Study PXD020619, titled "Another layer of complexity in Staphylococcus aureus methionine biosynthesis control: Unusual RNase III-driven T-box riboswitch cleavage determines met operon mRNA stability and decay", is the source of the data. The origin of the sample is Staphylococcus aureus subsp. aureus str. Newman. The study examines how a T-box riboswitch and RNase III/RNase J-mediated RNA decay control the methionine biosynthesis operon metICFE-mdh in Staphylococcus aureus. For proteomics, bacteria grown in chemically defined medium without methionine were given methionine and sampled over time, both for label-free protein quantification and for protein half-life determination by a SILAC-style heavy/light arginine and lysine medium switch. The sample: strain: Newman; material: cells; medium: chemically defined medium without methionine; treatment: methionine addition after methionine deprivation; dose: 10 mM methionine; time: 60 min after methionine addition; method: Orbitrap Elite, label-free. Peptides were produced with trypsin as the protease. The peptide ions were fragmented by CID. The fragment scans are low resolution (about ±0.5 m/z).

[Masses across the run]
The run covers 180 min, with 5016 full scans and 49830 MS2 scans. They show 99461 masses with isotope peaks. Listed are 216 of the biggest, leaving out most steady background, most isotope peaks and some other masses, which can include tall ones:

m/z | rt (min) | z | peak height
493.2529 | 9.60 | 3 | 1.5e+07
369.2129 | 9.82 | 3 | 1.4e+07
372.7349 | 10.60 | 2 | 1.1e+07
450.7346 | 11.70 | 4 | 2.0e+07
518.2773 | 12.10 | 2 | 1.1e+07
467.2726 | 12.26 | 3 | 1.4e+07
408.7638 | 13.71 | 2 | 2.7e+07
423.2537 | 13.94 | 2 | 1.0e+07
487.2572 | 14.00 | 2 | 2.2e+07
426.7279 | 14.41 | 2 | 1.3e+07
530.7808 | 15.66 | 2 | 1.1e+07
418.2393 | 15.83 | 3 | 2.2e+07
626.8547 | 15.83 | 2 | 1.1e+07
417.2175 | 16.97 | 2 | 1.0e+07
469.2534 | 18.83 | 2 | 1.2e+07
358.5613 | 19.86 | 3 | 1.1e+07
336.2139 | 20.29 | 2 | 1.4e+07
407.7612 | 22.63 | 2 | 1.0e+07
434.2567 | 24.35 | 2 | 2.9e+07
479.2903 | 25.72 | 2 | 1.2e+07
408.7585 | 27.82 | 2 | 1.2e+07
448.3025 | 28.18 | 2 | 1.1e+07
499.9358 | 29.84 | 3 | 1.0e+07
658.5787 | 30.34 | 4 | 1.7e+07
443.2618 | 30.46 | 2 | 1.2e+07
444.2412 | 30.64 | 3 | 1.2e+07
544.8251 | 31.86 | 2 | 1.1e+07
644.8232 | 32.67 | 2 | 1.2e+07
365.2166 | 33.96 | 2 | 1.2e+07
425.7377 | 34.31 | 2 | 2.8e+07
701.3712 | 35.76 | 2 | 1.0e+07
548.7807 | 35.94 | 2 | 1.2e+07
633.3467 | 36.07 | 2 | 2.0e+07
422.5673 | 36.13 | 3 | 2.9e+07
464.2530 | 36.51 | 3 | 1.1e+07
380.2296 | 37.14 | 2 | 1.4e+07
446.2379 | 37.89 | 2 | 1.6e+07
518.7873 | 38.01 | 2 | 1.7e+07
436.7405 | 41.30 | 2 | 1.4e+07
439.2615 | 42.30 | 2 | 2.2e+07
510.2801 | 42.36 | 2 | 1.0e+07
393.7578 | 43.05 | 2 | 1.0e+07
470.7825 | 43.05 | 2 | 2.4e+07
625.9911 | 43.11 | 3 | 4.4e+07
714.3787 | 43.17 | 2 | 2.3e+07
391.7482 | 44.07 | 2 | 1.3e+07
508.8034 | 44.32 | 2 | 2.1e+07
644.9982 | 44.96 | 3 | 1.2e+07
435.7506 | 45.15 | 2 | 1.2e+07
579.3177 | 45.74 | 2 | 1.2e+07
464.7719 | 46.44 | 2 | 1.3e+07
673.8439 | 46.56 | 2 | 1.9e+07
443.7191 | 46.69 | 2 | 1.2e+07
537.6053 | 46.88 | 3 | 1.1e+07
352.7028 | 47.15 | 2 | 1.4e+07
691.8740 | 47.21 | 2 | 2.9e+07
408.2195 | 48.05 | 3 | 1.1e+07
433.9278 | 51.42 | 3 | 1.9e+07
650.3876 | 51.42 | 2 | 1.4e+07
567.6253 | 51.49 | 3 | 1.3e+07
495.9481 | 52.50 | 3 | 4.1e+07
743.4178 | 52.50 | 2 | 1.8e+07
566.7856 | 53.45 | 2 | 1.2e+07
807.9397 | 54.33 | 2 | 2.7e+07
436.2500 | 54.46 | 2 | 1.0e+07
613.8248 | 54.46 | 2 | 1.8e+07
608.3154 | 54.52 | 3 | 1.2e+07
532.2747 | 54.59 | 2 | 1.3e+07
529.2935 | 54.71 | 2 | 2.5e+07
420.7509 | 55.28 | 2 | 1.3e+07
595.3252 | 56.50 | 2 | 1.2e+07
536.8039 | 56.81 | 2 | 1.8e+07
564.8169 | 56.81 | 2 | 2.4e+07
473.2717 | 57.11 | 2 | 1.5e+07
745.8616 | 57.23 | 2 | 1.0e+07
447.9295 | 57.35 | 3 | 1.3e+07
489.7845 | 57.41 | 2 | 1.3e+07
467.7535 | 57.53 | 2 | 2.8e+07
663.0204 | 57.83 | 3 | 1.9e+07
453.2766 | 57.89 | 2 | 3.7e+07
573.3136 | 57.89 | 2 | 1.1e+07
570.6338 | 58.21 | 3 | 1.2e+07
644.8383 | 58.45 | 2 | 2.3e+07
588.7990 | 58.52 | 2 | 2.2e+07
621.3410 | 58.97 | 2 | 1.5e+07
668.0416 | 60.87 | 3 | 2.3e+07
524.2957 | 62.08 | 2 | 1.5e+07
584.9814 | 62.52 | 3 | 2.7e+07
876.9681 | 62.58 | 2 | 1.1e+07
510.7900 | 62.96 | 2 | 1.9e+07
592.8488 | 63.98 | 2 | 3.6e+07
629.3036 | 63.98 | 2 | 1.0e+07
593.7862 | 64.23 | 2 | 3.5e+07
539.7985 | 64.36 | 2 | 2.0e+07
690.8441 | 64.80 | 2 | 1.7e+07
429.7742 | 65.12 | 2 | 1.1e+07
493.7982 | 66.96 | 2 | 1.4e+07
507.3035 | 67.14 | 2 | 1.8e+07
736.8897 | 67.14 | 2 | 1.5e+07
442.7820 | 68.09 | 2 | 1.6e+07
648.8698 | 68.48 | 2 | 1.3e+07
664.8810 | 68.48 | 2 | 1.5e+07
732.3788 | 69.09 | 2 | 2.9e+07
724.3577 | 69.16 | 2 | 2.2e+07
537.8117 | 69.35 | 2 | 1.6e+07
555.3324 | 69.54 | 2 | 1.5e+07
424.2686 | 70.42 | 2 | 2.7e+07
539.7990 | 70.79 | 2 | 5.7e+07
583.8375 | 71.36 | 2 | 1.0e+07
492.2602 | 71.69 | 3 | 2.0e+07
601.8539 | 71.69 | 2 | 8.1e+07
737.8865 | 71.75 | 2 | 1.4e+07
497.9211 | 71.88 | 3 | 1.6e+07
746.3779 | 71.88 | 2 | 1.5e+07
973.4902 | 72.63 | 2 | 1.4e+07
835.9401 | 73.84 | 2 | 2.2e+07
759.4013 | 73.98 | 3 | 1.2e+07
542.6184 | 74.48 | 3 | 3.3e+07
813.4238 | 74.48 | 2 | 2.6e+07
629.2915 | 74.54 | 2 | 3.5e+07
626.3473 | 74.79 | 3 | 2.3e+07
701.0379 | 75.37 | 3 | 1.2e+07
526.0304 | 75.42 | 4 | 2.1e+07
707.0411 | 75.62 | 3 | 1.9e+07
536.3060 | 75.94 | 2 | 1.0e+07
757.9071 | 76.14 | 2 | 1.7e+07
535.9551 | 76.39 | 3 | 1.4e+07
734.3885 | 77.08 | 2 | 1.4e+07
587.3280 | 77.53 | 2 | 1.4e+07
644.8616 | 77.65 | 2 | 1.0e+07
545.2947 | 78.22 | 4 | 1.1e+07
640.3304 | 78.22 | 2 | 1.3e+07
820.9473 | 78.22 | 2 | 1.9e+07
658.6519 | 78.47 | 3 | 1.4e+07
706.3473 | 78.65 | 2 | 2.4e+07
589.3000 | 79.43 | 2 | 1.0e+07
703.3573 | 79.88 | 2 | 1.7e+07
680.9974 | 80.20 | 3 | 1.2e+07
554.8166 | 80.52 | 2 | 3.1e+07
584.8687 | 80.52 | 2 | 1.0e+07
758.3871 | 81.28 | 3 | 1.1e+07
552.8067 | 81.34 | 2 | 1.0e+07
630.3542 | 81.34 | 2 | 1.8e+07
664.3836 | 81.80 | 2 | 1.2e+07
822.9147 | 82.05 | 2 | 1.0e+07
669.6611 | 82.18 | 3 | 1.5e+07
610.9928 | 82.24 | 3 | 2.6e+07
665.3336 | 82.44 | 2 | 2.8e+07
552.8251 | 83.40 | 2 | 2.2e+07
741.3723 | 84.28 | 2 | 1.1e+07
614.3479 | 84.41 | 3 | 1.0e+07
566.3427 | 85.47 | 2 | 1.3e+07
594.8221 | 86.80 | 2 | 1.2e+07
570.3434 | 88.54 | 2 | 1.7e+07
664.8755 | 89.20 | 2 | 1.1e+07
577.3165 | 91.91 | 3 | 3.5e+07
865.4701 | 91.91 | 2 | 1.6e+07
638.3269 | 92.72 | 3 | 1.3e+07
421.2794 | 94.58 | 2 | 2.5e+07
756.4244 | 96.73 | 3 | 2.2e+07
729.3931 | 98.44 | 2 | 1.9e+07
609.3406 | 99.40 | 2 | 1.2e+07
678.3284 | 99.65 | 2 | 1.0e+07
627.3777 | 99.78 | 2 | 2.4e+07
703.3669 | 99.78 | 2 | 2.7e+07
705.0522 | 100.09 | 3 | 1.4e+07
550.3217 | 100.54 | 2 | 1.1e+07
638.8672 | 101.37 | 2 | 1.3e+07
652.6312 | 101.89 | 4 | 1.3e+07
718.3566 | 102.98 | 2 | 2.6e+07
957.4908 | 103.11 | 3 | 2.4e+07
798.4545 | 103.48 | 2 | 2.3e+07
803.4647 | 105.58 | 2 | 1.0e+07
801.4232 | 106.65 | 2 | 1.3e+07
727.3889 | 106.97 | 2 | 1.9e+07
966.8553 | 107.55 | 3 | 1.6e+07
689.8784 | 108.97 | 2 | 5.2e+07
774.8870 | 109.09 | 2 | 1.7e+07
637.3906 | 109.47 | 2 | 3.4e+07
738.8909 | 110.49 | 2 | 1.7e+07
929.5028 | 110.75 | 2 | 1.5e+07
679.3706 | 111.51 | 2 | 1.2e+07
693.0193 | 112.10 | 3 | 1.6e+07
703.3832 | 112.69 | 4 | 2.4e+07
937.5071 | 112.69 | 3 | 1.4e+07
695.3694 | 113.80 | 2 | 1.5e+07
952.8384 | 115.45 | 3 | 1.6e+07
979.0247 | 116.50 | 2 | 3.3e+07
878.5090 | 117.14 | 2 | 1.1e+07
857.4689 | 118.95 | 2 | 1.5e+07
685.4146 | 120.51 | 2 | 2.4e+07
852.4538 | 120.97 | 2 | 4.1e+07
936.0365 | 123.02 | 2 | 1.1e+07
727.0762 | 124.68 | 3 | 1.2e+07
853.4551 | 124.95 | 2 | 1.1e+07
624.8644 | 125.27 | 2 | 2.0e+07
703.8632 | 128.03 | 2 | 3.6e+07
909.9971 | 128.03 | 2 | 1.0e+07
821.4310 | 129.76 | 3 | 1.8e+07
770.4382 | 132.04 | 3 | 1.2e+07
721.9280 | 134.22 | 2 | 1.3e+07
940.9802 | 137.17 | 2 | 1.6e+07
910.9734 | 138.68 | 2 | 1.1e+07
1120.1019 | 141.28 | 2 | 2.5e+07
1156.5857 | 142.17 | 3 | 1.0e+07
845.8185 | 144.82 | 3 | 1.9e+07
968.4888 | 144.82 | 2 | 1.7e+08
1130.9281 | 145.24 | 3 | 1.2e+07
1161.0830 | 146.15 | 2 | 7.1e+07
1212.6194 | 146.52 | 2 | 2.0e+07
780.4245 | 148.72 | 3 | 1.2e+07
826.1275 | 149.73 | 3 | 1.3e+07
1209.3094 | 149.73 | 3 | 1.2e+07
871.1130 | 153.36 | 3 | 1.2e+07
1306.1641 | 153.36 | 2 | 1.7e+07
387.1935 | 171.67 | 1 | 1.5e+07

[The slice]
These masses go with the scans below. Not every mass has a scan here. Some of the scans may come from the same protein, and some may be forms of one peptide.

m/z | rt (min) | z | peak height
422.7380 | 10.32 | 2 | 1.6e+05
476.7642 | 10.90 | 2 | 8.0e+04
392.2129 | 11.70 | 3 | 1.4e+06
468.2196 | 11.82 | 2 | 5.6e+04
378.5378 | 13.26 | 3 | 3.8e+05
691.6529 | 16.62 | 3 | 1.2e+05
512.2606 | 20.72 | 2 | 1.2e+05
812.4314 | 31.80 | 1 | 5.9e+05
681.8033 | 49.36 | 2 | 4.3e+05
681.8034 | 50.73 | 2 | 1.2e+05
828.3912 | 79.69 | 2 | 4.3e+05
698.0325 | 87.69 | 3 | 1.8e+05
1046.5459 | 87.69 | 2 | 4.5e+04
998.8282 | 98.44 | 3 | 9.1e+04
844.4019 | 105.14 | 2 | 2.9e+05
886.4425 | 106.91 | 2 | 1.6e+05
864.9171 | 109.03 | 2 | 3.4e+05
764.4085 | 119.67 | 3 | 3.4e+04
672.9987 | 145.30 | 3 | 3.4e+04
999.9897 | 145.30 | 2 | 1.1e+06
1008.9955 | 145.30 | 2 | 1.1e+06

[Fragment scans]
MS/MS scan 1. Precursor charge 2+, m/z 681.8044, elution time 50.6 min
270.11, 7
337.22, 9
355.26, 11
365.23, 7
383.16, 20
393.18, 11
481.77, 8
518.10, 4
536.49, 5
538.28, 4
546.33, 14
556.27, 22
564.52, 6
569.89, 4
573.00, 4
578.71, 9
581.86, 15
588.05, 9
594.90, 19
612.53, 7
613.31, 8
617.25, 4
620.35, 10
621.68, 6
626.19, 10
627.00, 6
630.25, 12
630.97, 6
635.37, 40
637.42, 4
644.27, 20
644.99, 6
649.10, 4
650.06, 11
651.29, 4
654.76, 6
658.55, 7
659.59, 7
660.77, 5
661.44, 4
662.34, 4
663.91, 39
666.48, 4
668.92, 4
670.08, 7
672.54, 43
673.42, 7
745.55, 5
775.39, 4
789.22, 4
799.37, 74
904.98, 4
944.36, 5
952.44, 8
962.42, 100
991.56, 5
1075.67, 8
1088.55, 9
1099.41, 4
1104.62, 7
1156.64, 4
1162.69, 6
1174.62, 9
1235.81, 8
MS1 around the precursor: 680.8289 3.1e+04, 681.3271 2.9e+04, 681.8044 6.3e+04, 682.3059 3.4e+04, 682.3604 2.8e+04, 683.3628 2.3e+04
Top hit: EASIYDQYM[Oxidation]AR
Confidence in the match: 0.99
From: ribonucleoside-diphosphate reductase (nrdF, A0A0H3K6R4)
What each peak is:
393.18 → y3
556.27 → y4
799.37 → y6
962.42 → y7
481.77 → y7^2
1075.67 → y8
1162.69 → y9
581.86 → y9^2
617.25 → y10^2
944.36 → y7-H2O
270.11 → b3-H2O
383.16 → b4-H2O
546.33 → b5-H2O
661.44 → b6-H2O
789.22 → b7-H2O
952.44 → b8-H2O
1099.41 → b9-H2O
672.54 → precursor-H2O^2

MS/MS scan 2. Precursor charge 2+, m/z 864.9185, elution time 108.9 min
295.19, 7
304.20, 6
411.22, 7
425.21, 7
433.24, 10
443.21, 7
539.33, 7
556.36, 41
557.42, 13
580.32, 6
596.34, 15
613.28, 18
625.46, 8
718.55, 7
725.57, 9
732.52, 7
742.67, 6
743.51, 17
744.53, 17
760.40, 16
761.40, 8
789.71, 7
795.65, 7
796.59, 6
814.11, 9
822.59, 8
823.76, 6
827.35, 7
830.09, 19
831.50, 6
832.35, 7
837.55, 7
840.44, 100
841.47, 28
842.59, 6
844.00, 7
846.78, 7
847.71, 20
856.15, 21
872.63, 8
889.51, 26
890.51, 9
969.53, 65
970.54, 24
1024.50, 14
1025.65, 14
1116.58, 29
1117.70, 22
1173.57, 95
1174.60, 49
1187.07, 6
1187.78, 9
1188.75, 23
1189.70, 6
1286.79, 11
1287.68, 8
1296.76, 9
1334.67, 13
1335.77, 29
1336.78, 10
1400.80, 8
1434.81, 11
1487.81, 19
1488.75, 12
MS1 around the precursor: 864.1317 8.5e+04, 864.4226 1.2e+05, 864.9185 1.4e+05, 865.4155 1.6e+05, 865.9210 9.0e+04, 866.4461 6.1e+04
Top hit: [Carbamidomethyl]-ALSNLGFEPYFEER
Confidence in the match: 0.70
Competing matches: anything else (confidence 0.30)
From: ribonucleoside-diphosphate reductase (nrdF, A0A0H3K6R4), if the peptide is right
What each peak is:
304.20 → y2
433.24 → y3
580.32 → y4
840.44 → y6
969.53 → y7
1116.58 → y8
1173.57 → y9
1286.79 → y10
1400.80 → y11
1487.81 → y12
443.21 → b4
556.36 → b5
613.28 → b6
760.40 → b7
889.51 → b8
1296.76 → b11
425.21 → b4-H2O
539.33 → b5-NH3
596.34 → b6-NH3
732.52 → a7
743.51 → y5 or b7-NH3
856.15 → precursor-H2O^2
557.42 → b5+i
761.40 → b7+i
841.47 → y6+i
890.51 → b8+i
970.54 → y7+i
1117.70 → y8+i
1174.60 → y9+i
1287.68 → y10+i
1488.75 → y12+i

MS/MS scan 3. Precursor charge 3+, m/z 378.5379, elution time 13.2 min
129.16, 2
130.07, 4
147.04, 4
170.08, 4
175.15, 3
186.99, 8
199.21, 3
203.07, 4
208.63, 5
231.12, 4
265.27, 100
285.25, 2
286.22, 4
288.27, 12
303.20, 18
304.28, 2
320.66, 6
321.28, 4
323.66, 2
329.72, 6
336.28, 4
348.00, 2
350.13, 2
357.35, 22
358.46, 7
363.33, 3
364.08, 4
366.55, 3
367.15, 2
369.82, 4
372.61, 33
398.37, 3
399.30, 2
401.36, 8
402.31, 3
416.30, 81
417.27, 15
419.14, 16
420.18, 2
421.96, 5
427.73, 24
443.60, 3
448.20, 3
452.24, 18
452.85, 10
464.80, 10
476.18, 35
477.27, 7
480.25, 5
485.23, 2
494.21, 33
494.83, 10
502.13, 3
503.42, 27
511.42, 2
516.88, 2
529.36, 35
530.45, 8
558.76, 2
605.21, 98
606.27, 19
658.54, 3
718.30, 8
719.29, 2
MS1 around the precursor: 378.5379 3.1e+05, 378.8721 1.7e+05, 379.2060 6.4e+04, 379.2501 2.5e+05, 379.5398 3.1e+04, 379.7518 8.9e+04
Top hit: M[Oxidation]T[Dehydrated]TSGEIIRK
Confidence in the match: 0.80
Competing matches: M[Oxidation]TTS[Dehydrated]GEIIRK (confidence 0.05); anything else (confidence 0.15)
The doubt is over which residue is modified.
From: ribonucleoside-diphosphate reductase (nrdF, A0A0H3K6R4)
What each peak is, assuming the first:
147.04 → y1
303.20 → y2
416.30 → y3
529.36 → y4
265.27 → y4^2
658.54 → y5
452.24 → y8^2
231.12 → b2
419.14 → b4
476.18 → b5
605.21 → b6
718.30 → b7
130.07 → y1-NH3
286.22 → y2-NH3
203.07 → a2
494.21 → b9^2 or y9^2
372.61 → precursor-H2O^3
417.27 → y3+i
420.18 → b4+i
477.27 → b5+i
530.45 → y4+i
606.27 → b6+i
719.29 → b7+i

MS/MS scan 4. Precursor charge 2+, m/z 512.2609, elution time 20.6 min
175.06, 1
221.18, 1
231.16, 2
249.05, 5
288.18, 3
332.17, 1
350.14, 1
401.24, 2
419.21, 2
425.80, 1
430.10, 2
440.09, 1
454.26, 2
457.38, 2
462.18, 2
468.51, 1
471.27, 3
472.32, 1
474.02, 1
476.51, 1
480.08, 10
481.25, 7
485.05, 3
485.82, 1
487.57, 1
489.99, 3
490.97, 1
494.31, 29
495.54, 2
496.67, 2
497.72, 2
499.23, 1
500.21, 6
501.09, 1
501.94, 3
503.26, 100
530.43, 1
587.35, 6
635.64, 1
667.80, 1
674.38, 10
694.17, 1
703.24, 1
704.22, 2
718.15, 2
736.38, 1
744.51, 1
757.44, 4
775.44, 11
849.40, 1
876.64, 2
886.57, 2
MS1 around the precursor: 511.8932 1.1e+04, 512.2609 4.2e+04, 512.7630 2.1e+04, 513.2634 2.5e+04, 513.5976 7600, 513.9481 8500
Top hit: M[Oxidation]TTSGEIIR
Confidence in the match: 0.99
From: ribonucleoside-diphosphate reductase (nrdF, A0A0H3K6R4)
What each peak is:
288.18 → y2
401.24 → y3
587.35 → y5
674.38 → y6
775.44 → y7
249.05 → b2
494.31 → b5
757.44 → y7-H2O
231.16 → b2-H2O
503.26 → precursor-H2O^2

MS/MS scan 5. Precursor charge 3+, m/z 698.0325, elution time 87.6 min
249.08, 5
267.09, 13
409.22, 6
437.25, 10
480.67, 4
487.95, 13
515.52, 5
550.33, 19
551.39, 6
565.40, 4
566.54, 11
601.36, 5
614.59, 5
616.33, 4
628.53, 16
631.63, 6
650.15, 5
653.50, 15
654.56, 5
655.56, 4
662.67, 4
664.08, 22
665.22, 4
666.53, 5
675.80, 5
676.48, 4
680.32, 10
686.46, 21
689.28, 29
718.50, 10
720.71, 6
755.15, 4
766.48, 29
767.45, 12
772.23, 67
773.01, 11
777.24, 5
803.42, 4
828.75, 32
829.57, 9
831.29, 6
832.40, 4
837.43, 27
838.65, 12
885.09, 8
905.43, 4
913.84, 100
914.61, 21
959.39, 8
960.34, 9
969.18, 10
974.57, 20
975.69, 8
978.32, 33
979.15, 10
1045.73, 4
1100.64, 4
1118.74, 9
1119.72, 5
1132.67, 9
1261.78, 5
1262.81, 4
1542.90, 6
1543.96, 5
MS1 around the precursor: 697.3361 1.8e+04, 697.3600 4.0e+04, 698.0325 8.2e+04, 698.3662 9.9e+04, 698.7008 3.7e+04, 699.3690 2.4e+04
Top hit: HEGIIPAIESAHALSYVER
Confidence in the match: 0.99
From: Tryptophan synthase beta chain (trpB, A6QGS4)
What each peak is:
566.54 → y4
653.50 → y5
766.48 → y6
837.43 → y7
974.57 → y8
487.95 → y8^2
1045.73 → y9
1132.67 → y10
1261.78 → y11
631.63 → y11^2
1542.90 → y14
772.23 → y14^2
828.75 → y15^2
885.09 → y16^2
913.84 → y17^2
978.32 → y18^2
267.09 → b2
437.25 → b4
550.33 → b5
718.50 → b7
1118.74 → b11
628.53 → b12^2
664.08 → b13^2
720.71 → b14^2
969.18 → y18-H2O^2
249.08 → b2-H2O
1100.64 → b11-H2O
755.15 → b15-H2O^2
551.39 → b5+i
654.56 → y5+i
767.45 → y6+i
975.69 → y8+i
1119.72 → b11+i
1262.81 → y11+i
1543.96 → y14+i

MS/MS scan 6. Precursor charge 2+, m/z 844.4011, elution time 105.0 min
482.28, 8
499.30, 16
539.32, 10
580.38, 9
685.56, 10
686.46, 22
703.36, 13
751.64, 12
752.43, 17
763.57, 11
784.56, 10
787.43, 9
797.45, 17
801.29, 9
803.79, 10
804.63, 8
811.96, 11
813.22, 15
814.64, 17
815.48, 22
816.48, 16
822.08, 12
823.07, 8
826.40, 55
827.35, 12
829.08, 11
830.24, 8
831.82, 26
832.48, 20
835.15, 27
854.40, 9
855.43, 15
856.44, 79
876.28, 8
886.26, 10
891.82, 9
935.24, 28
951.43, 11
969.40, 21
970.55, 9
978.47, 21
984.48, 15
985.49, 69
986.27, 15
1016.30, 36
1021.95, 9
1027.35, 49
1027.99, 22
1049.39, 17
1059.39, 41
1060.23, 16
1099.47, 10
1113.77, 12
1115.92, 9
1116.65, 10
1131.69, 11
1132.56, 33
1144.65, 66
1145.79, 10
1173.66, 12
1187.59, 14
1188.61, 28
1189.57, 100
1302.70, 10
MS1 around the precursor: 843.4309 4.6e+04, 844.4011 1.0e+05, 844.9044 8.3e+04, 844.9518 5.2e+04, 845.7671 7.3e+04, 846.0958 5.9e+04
Top hit: ALSNLGFEP[Oxidation]YFEER
Confidence in the match: 0.70
Competing matches: anything else (confidence 0.30)
From: ribonucleoside-diphosphate reductase (nrdF, A0A0H3K6R4), if the peptide is right
What each peak is:
580.38 → y4
856.44 → y6
985.49 → y7
1132.56 → y8
1189.57 → y9
1302.70 → y10
752.43 → y12^2
499.30 → b5
703.36 → b7
832.48 → b8
482.28 → b5-NH3
539.32 → b6-NH3
815.48 → b8-NH3

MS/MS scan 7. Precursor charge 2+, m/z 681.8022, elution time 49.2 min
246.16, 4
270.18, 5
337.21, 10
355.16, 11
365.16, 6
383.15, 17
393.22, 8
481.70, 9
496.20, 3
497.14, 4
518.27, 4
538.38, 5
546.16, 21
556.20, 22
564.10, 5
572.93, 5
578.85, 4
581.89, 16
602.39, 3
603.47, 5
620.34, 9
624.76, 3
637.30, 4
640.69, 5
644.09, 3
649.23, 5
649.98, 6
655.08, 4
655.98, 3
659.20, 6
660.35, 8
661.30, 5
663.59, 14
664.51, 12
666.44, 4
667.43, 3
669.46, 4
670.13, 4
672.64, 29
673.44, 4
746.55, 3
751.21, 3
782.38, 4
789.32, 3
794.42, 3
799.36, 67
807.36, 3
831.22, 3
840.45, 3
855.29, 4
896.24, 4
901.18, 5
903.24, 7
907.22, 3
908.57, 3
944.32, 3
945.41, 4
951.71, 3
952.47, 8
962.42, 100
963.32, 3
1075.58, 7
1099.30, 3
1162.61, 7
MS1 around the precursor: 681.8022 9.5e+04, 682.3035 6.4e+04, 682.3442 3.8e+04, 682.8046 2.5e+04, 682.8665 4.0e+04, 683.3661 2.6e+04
Same precursor as scan 1. Shared peaks include that scan's y3, y4, y6, y7, y7^2, y8, y9 and y9^2.
Top hit: EASIYDQYM[Oxidation]AR
Confidence in the match: 0.99
From: ribonucleoside-diphosphate reductase (nrdF, A0A0H3K6R4)
What each peak is:
246.16 → y2
393.22 → y3
556.20 → y4
799.36 → y6
962.42 → y7
481.70 → y7^2
1075.58 → y8
1162.61 → y9
581.89 → y9^2
807.36 → b7
782.38 → y6-NH3
944.32 → y7-H2O
945.41 → y7-NH3
270.18 → b3-H2O
383.15 → b4-H2O
546.16 → b5-H2O
789.32 → b7-H2O
952.47 → b8-H2O
672.64 → precursor-H2O^2
963.32 → y7+i

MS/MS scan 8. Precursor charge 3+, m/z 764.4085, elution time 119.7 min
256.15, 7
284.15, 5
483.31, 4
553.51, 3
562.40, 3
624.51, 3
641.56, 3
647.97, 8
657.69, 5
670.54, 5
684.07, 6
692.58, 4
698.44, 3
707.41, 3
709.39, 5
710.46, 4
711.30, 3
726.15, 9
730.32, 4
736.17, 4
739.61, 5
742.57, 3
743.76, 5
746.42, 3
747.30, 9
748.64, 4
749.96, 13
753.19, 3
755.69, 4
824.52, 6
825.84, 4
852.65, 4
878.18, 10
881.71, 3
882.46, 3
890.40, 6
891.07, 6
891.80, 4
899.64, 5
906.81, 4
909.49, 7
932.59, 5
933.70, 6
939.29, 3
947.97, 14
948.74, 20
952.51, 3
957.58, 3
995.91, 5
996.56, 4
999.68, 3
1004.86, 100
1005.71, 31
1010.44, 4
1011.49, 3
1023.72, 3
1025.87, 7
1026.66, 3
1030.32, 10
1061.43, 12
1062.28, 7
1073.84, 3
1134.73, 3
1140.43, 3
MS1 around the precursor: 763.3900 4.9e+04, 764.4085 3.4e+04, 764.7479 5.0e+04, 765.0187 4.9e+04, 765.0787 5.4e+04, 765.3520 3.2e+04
Top hit: [Carbamidomethyl]-ILLDESIHGVFTGLDAQHLR
Confidence in the match: 0.85
Competing matches: anything else (confidence 0.15)
From: ribonucleoside-diphosphate reductase (nrdF, A0A0H3K6R4)
What each peak is:
624.51 → y5
909.49 → y8
1010.44 → y9
726.15 → y13^2
947.97 → y17^2
1004.86 → y18^2
1061.43 → y19^2
284.15 → b2
1134.73 → b10

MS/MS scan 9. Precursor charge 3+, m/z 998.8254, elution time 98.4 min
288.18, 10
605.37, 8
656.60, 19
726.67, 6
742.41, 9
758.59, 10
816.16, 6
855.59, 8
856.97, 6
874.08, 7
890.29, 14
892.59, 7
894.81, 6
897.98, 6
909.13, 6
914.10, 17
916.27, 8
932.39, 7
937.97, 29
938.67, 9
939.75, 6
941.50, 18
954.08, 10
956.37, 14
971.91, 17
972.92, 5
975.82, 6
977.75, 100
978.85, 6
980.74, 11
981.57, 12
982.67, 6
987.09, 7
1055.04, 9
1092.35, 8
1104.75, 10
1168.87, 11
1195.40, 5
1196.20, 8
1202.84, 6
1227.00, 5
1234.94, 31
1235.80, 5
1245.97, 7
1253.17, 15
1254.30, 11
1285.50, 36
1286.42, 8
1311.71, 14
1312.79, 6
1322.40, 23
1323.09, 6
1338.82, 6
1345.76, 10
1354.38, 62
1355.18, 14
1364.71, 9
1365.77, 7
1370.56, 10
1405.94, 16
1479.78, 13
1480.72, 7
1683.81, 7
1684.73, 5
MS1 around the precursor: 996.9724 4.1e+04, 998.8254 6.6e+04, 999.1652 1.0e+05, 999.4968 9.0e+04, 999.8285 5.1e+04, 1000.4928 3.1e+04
Top hit: ALAGLTGLDTHQADDGM[Oxidation]PLVM[Oxidation]LHTTDLR
Confidence in the match: 0.99
From: ribonucleoside-diphosphate reductase (nrdF, A0A0H3K6R4)
What each peak is:
288.18 → y2
605.37 → y5
742.41 → y6
855.59 → y7
1311.71 → y11
656.60 → y11^2
758.59 → y13^2
816.16 → y14^2
909.13 → y16^2
1092.35 → y19^2
1234.94 → y22^2
1285.50 → y23^2
894.81 → y24^3
1370.56 → y25^2
914.10 → y25^3
1405.94 → y26^2
1364.71 → b14
1479.78 → b15
1683.81 → b17
1245.97 → b24^2
1354.38 → b26^2
938.67 → b19-H2O^2
1312.79 → y11+i
1365.77 → b14+i
1480.72 → b15+i
1684.73 → b17+i

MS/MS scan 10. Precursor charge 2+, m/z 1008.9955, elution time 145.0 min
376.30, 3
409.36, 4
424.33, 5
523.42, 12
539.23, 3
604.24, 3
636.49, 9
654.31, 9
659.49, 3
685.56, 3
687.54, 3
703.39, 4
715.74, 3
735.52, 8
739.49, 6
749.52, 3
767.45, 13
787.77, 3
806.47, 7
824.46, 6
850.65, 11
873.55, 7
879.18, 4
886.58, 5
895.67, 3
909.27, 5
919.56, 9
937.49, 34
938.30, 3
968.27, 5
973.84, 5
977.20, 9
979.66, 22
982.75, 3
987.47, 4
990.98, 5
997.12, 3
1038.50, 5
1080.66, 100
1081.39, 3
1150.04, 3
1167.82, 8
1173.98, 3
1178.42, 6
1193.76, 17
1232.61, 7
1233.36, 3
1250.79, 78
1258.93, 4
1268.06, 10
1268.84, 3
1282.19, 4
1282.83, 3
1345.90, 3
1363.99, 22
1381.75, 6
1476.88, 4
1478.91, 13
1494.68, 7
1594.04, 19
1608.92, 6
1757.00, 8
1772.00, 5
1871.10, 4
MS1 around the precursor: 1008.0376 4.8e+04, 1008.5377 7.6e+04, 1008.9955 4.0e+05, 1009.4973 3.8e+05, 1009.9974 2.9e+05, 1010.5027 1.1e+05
Top hit: M[Oxidation]LYDDLGITEDVLNYVK
Confidence in the match: 0.99
From: ribonucleoside-diphosphate reductase (nrdF, A0A0H3K6R4)
What each peak is:
409.36 → y3
523.42 → y4
636.49 → y5
735.52 → y6
850.65 → y7
979.66 → y8
1080.66 → y9
1193.76 → y10
1250.79 → y11
1363.99 → y12
1478.91 → y13
1594.04 → y14
1757.00 → y15
879.18 → y15^2
424.33 → b3
539.23 → b4
654.31 → b5
767.45 → b6
824.46 → b7
937.49 → b8
1038.50 → b9
1381.75 → b12
1494.68 → b13
1608.92 → b14
1772.00 → b15
1871.10 → b16
1345.90 → y12-H2O
749.52 → b6-H2O
806.47 → b7-H2O
919.56 → b8-H2O
1476.88 → b13-H2O
739.49 → a6
938.30 → b8+i

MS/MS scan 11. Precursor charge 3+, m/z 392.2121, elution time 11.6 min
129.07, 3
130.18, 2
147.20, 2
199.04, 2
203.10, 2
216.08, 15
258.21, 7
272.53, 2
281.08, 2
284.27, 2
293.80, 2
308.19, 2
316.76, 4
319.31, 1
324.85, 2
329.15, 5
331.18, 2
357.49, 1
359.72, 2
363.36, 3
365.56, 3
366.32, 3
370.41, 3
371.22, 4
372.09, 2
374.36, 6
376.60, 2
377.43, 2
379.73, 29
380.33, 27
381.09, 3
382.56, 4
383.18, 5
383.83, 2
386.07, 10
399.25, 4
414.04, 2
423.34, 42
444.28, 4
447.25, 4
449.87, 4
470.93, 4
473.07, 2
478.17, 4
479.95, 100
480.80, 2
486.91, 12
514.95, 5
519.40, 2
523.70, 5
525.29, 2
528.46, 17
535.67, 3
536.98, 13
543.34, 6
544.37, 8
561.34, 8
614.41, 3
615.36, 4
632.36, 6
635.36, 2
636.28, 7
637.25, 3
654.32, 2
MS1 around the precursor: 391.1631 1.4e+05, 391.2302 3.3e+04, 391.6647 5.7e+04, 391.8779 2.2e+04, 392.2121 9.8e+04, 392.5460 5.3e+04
Top hit: SDKIVANYHK
Confidence in the match: 0.99
From: ribonucleoside-diphosphate reductase (nrdF, A0A0H3K6R4)
What each peak is:
147.20 → y1
284.27 → y2
447.25 → y3
561.34 → y4
632.36 → y5
486.91 → y8^2
203.10 → b2
444.28 → b4
614.41 → b6

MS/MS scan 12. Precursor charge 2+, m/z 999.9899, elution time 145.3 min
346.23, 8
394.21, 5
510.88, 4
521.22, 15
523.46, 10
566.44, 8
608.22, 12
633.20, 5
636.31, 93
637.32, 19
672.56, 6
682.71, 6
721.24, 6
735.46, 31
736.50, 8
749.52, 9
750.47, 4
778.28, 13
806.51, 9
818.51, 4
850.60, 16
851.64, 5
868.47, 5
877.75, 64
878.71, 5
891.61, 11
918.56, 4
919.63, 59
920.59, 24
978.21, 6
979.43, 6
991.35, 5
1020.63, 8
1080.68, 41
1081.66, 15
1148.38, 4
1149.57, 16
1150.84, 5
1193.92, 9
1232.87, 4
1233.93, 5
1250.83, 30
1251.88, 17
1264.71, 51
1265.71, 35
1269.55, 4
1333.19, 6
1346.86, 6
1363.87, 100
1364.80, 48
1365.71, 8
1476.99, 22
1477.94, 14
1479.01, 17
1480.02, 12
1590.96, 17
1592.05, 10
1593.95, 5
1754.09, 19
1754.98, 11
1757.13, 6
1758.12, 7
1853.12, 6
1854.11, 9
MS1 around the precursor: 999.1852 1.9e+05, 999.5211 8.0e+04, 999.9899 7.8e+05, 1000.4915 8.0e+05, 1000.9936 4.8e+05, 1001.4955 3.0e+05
Top hit: not identified

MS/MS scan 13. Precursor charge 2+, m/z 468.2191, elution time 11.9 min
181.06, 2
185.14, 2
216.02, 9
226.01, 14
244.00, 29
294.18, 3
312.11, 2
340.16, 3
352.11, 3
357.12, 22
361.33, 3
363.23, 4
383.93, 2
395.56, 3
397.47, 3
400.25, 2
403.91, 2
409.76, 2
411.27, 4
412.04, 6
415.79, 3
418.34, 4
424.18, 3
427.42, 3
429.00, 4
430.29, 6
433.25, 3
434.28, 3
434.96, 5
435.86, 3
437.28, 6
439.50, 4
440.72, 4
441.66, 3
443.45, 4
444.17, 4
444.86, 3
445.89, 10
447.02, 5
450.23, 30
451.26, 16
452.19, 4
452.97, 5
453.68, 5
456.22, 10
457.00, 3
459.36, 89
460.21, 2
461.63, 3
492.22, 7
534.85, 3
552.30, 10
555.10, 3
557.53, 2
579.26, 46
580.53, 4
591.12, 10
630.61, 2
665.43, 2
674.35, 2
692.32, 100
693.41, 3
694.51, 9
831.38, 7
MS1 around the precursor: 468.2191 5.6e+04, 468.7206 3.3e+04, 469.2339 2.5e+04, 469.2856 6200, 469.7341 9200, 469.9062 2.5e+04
Top hit: NELSESEK
Confidence in the match: 0.98
From: ribonucleoside-diphosphate reductase (nrdF, A0A0H3K6R4)
What each peak is:
363.23 → y3
492.22 → y4
579.26 → y5
692.32 → y6
244.00 → b2
357.12 → b3
444.17 → b4
674.35 → y6-H2O
226.01 → b2-H2O
340.16 → b3-NH3
216.02 → a2
459.36 → precursor-H2O^2
693.41 → y6+i

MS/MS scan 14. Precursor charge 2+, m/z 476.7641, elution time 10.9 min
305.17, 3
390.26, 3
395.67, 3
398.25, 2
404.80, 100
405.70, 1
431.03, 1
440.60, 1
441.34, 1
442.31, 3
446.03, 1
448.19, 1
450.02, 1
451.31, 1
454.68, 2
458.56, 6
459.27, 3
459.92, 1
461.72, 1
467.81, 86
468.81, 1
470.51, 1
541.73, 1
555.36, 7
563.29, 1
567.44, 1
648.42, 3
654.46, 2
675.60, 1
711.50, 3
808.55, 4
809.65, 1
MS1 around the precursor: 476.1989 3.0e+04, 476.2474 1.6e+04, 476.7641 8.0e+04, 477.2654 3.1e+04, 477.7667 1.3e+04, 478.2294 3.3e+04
Top hit: GSPGVLHGTK
Confidence in the match: 0.99
From: Tryptophan synthase beta chain (trpB, A6QGS4)
What each peak is:
305.17 → y3
442.31 → y4
555.36 → y5
711.50 → y7
808.55 → y8
404.80 → y8^2
648.42 → b7
467.81 → precursor-H2O^2
809.65 → y8+i

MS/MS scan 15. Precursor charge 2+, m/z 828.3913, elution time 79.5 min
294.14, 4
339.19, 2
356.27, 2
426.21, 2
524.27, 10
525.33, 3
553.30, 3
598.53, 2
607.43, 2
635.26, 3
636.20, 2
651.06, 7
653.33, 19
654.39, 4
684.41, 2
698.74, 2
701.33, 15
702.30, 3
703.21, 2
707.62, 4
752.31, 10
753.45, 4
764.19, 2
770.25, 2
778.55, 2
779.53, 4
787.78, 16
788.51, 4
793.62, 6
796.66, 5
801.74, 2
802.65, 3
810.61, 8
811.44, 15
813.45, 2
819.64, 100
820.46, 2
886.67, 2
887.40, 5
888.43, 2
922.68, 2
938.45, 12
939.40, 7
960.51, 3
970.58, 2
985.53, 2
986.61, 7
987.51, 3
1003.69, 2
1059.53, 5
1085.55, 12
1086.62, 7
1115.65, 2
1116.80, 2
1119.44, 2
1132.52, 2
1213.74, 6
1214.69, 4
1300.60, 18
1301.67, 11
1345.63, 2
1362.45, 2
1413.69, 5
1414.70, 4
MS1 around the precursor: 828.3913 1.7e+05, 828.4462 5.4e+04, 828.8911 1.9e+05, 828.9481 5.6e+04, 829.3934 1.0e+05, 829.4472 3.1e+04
Top hit: QNISQM[Oxidation]WVETEFK
Confidence in the match: 0.99
From: ribonucleoside-diphosphate reductase (nrdF, A0A0H3K6R4)
What each peak is:
294.14 → y2
524.27 → y4
653.33 → y5
752.31 → y6
938.45 → y7
1085.55 → y8
1300.60 → y10
1413.69 → y11
356.27 → b3
1132.52 → b9
635.26 → y5-H2O
339.19 → b3-NH3
426.21 → b4-NH3
553.30 → b5-H2O
701.33 → b6-NH3
887.40 → b7-NH3
985.53 → b8-H2O
1345.63 → b11-NH3
819.64 → precursor-H2O^2
525.33 → y4+i
654.39 → y5+i
702.30 → b6-NH3+i
753.45 → y6+i
888.43 → b7-NH3+i
939.40 → y7+i
1086.62 → y8+i
1301.67 → y10+i
1414.70 → y11+i

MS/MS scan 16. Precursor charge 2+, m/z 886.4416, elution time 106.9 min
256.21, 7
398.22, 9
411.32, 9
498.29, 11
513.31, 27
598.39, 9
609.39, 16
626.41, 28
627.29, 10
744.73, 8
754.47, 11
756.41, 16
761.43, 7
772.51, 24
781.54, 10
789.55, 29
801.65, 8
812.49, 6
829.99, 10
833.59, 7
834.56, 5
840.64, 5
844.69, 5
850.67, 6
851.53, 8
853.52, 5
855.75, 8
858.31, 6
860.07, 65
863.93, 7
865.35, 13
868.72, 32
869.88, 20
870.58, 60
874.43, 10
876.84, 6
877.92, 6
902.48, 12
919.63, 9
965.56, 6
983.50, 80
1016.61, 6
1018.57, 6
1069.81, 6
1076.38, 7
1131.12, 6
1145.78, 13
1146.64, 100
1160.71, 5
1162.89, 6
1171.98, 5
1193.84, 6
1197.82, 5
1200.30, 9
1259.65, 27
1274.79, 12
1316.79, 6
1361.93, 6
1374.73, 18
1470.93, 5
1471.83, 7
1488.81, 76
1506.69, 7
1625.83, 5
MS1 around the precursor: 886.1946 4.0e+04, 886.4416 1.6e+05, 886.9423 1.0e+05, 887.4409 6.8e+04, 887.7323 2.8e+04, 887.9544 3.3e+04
Top hit: [Carbamidomethyl]-LLNDLYLNEESYTK
Confidence in the match: 0.65
Competing matches: anything else (confidence 0.35)
From: ribonucleoside-diphosphate reductase (nrdF, A0A0H3K6R4), if the peptide is right
What each peak is:
411.32 → y3
498.29 → y4
756.41 → y6
870.58 → y7
983.50 → y8
1146.64 → y9
1259.65 → y10
1374.73 → y11
1488.81 → y12
801.65 → y13^2
398.22 → b3
513.31 → b4
626.41 → b5
789.55 → b6
902.48 → b7
1016.61 → b8
1145.78 → b9
1274.79 → b10
1361.93 → b11
1625.83 → b13
853.52 → y7-NH3
965.56 → y8-H2O
1470.93 → y12-H2O
1471.83 → y12-NH3
772.51 → b6-NH3
1506.69 → b12-H2O
256.21 → a2
598.39 → a5
761.43 → a6
609.39 → b5-NH3 or y5-H2O

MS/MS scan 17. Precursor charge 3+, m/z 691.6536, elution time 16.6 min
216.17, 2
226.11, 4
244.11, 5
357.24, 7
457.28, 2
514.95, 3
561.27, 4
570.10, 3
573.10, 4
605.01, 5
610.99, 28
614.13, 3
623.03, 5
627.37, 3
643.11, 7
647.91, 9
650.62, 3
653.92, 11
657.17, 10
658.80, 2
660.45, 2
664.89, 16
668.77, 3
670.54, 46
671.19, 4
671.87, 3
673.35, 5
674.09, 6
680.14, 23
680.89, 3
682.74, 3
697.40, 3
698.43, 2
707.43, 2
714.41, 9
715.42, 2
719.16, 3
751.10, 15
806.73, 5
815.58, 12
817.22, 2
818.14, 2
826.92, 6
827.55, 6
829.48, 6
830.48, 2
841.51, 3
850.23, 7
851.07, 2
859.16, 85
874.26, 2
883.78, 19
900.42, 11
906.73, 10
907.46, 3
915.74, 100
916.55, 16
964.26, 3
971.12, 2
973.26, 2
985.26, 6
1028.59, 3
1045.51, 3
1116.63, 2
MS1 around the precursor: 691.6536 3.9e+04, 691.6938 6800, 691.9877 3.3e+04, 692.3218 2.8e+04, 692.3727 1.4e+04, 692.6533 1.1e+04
Top hit: NELSESEKQKADQEM[Oxidation]YK
Confidence in the match: 0.99
From: ribonucleoside-diphosphate reductase (nrdF, A0A0H3K6R4)
What each peak is:
457.28 → y3
714.41 → y5
829.48 → y6
900.42 → y7
751.10 → y12^2
815.58 → y13^2
859.16 → y14^2
915.74 → y15^2
610.99 → y15^3
653.92 → y16^3
244.11 → b2
357.24 → b3
660.45 → b6
1045.51 → b9
623.03 → b11^2
680.14 → b12^2
906.73 → y15-H2O^2
647.91 → y16-H2O^3
226.11 → b2-H2O
216.17 → a2
715.42 → y5+i
830.48 → y6+i

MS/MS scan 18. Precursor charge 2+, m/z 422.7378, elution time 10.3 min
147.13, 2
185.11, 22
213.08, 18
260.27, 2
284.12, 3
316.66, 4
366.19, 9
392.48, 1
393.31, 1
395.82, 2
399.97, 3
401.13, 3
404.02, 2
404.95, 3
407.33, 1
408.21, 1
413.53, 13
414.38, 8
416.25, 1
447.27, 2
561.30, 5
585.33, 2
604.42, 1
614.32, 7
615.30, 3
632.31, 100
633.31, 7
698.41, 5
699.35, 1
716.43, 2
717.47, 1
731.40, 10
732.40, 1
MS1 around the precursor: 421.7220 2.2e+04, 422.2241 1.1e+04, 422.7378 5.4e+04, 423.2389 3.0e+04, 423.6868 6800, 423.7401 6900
Relative to scan 11, the neutral mass is about 330.15 Da lighter. The peaks in common include that scan's y1, y3 and y5.
Top hit: IVANYHK
Confidence in the match: 0.99
From: ribonucleoside-diphosphate reductase (nrdF, A0A0H3K6R4)
What each peak is:
147.13 → y1
447.27 → y3
632.31 → y5
316.66 → y5^2
731.40 → y6
366.19 → y6^2
213.08 → b2
698.41 → b6
614.32 → y5-H2O
185.11 → a2
413.53 → precursor-H2O^2
633.31 → y5+i
699.35 → b6+i
732.40 → y6+i

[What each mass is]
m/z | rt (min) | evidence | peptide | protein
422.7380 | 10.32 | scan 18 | IVANYHK | nrdF
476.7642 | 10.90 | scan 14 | GSPGVLHGTK | trpB
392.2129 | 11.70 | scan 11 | SDKIVANYHK | nrdF
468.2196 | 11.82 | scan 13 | NELSESEK | nrdF
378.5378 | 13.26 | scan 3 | M[Oxidation]T[Dehydrated]TSGEIIRK (site uncertain) | nrdF
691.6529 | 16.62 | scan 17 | NELSESEKQKADQEM[Oxidation]YK | nrdF
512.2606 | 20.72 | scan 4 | M[Oxidation]TTSGEIIR | nrdF
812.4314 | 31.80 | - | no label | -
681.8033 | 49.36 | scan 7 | EASIYDQYM[Oxidation]AR | nrdF
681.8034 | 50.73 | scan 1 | EASIYDQYM[Oxidation]AR | nrdF
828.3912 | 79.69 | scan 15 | QNISQM[Oxidation]WVETEFK | nrdF
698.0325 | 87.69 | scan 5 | HEGIIPAIESAHALSYVER | trpB
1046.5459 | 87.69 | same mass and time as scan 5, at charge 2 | HEGIIPAIESAHALSYVER | trpB
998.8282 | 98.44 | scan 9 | ALAGLTGLDTHQADDGM[Oxidation]PLVM[Oxidation]LHTTDLR | nrdF
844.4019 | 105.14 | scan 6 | ALSNLGFEP[Oxidation]YFEER (uncertain) | nrdF, if the peptide is right
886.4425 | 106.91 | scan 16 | [Carbamidomethyl]-LLNDLYLNEESYTK (uncertain) | nrdF, if the peptide is right
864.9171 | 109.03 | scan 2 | [Carbamidomethyl]-ALSNLGFEPYFEER (uncertain) | nrdF, if the peptide is right
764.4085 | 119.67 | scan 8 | [Carbamidomethyl]-ILLDESIHGVFTGLDAQHLR | nrdF
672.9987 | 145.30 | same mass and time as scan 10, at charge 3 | M[Oxidation]LYDDLGITEDVLNYVK | nrdF
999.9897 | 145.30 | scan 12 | no label | -
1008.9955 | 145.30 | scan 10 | M[Oxidation]LYDDLGITEDVLNYVK | nrdF

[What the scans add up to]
- Scans 1, 3, 4, 7, 8, 9, 10, 11, 13, 15, 17 and 18: 11 peptides of ribonucleoside-diphosphate reductase (nrdF, A0A0H3K6R4). These scans cover residues 19-31, 53-80, 130-139, 144-154, 181-227 and 242-258 of its 323 residues. Scans 2, 6 and 16 may belong here too.
- Scans 5 and 14: 2 peptides of Tryptophan synthase beta chain (trpB, A6QGS4). These scans cover residues 280-289 and 348-366 of its 404 residues.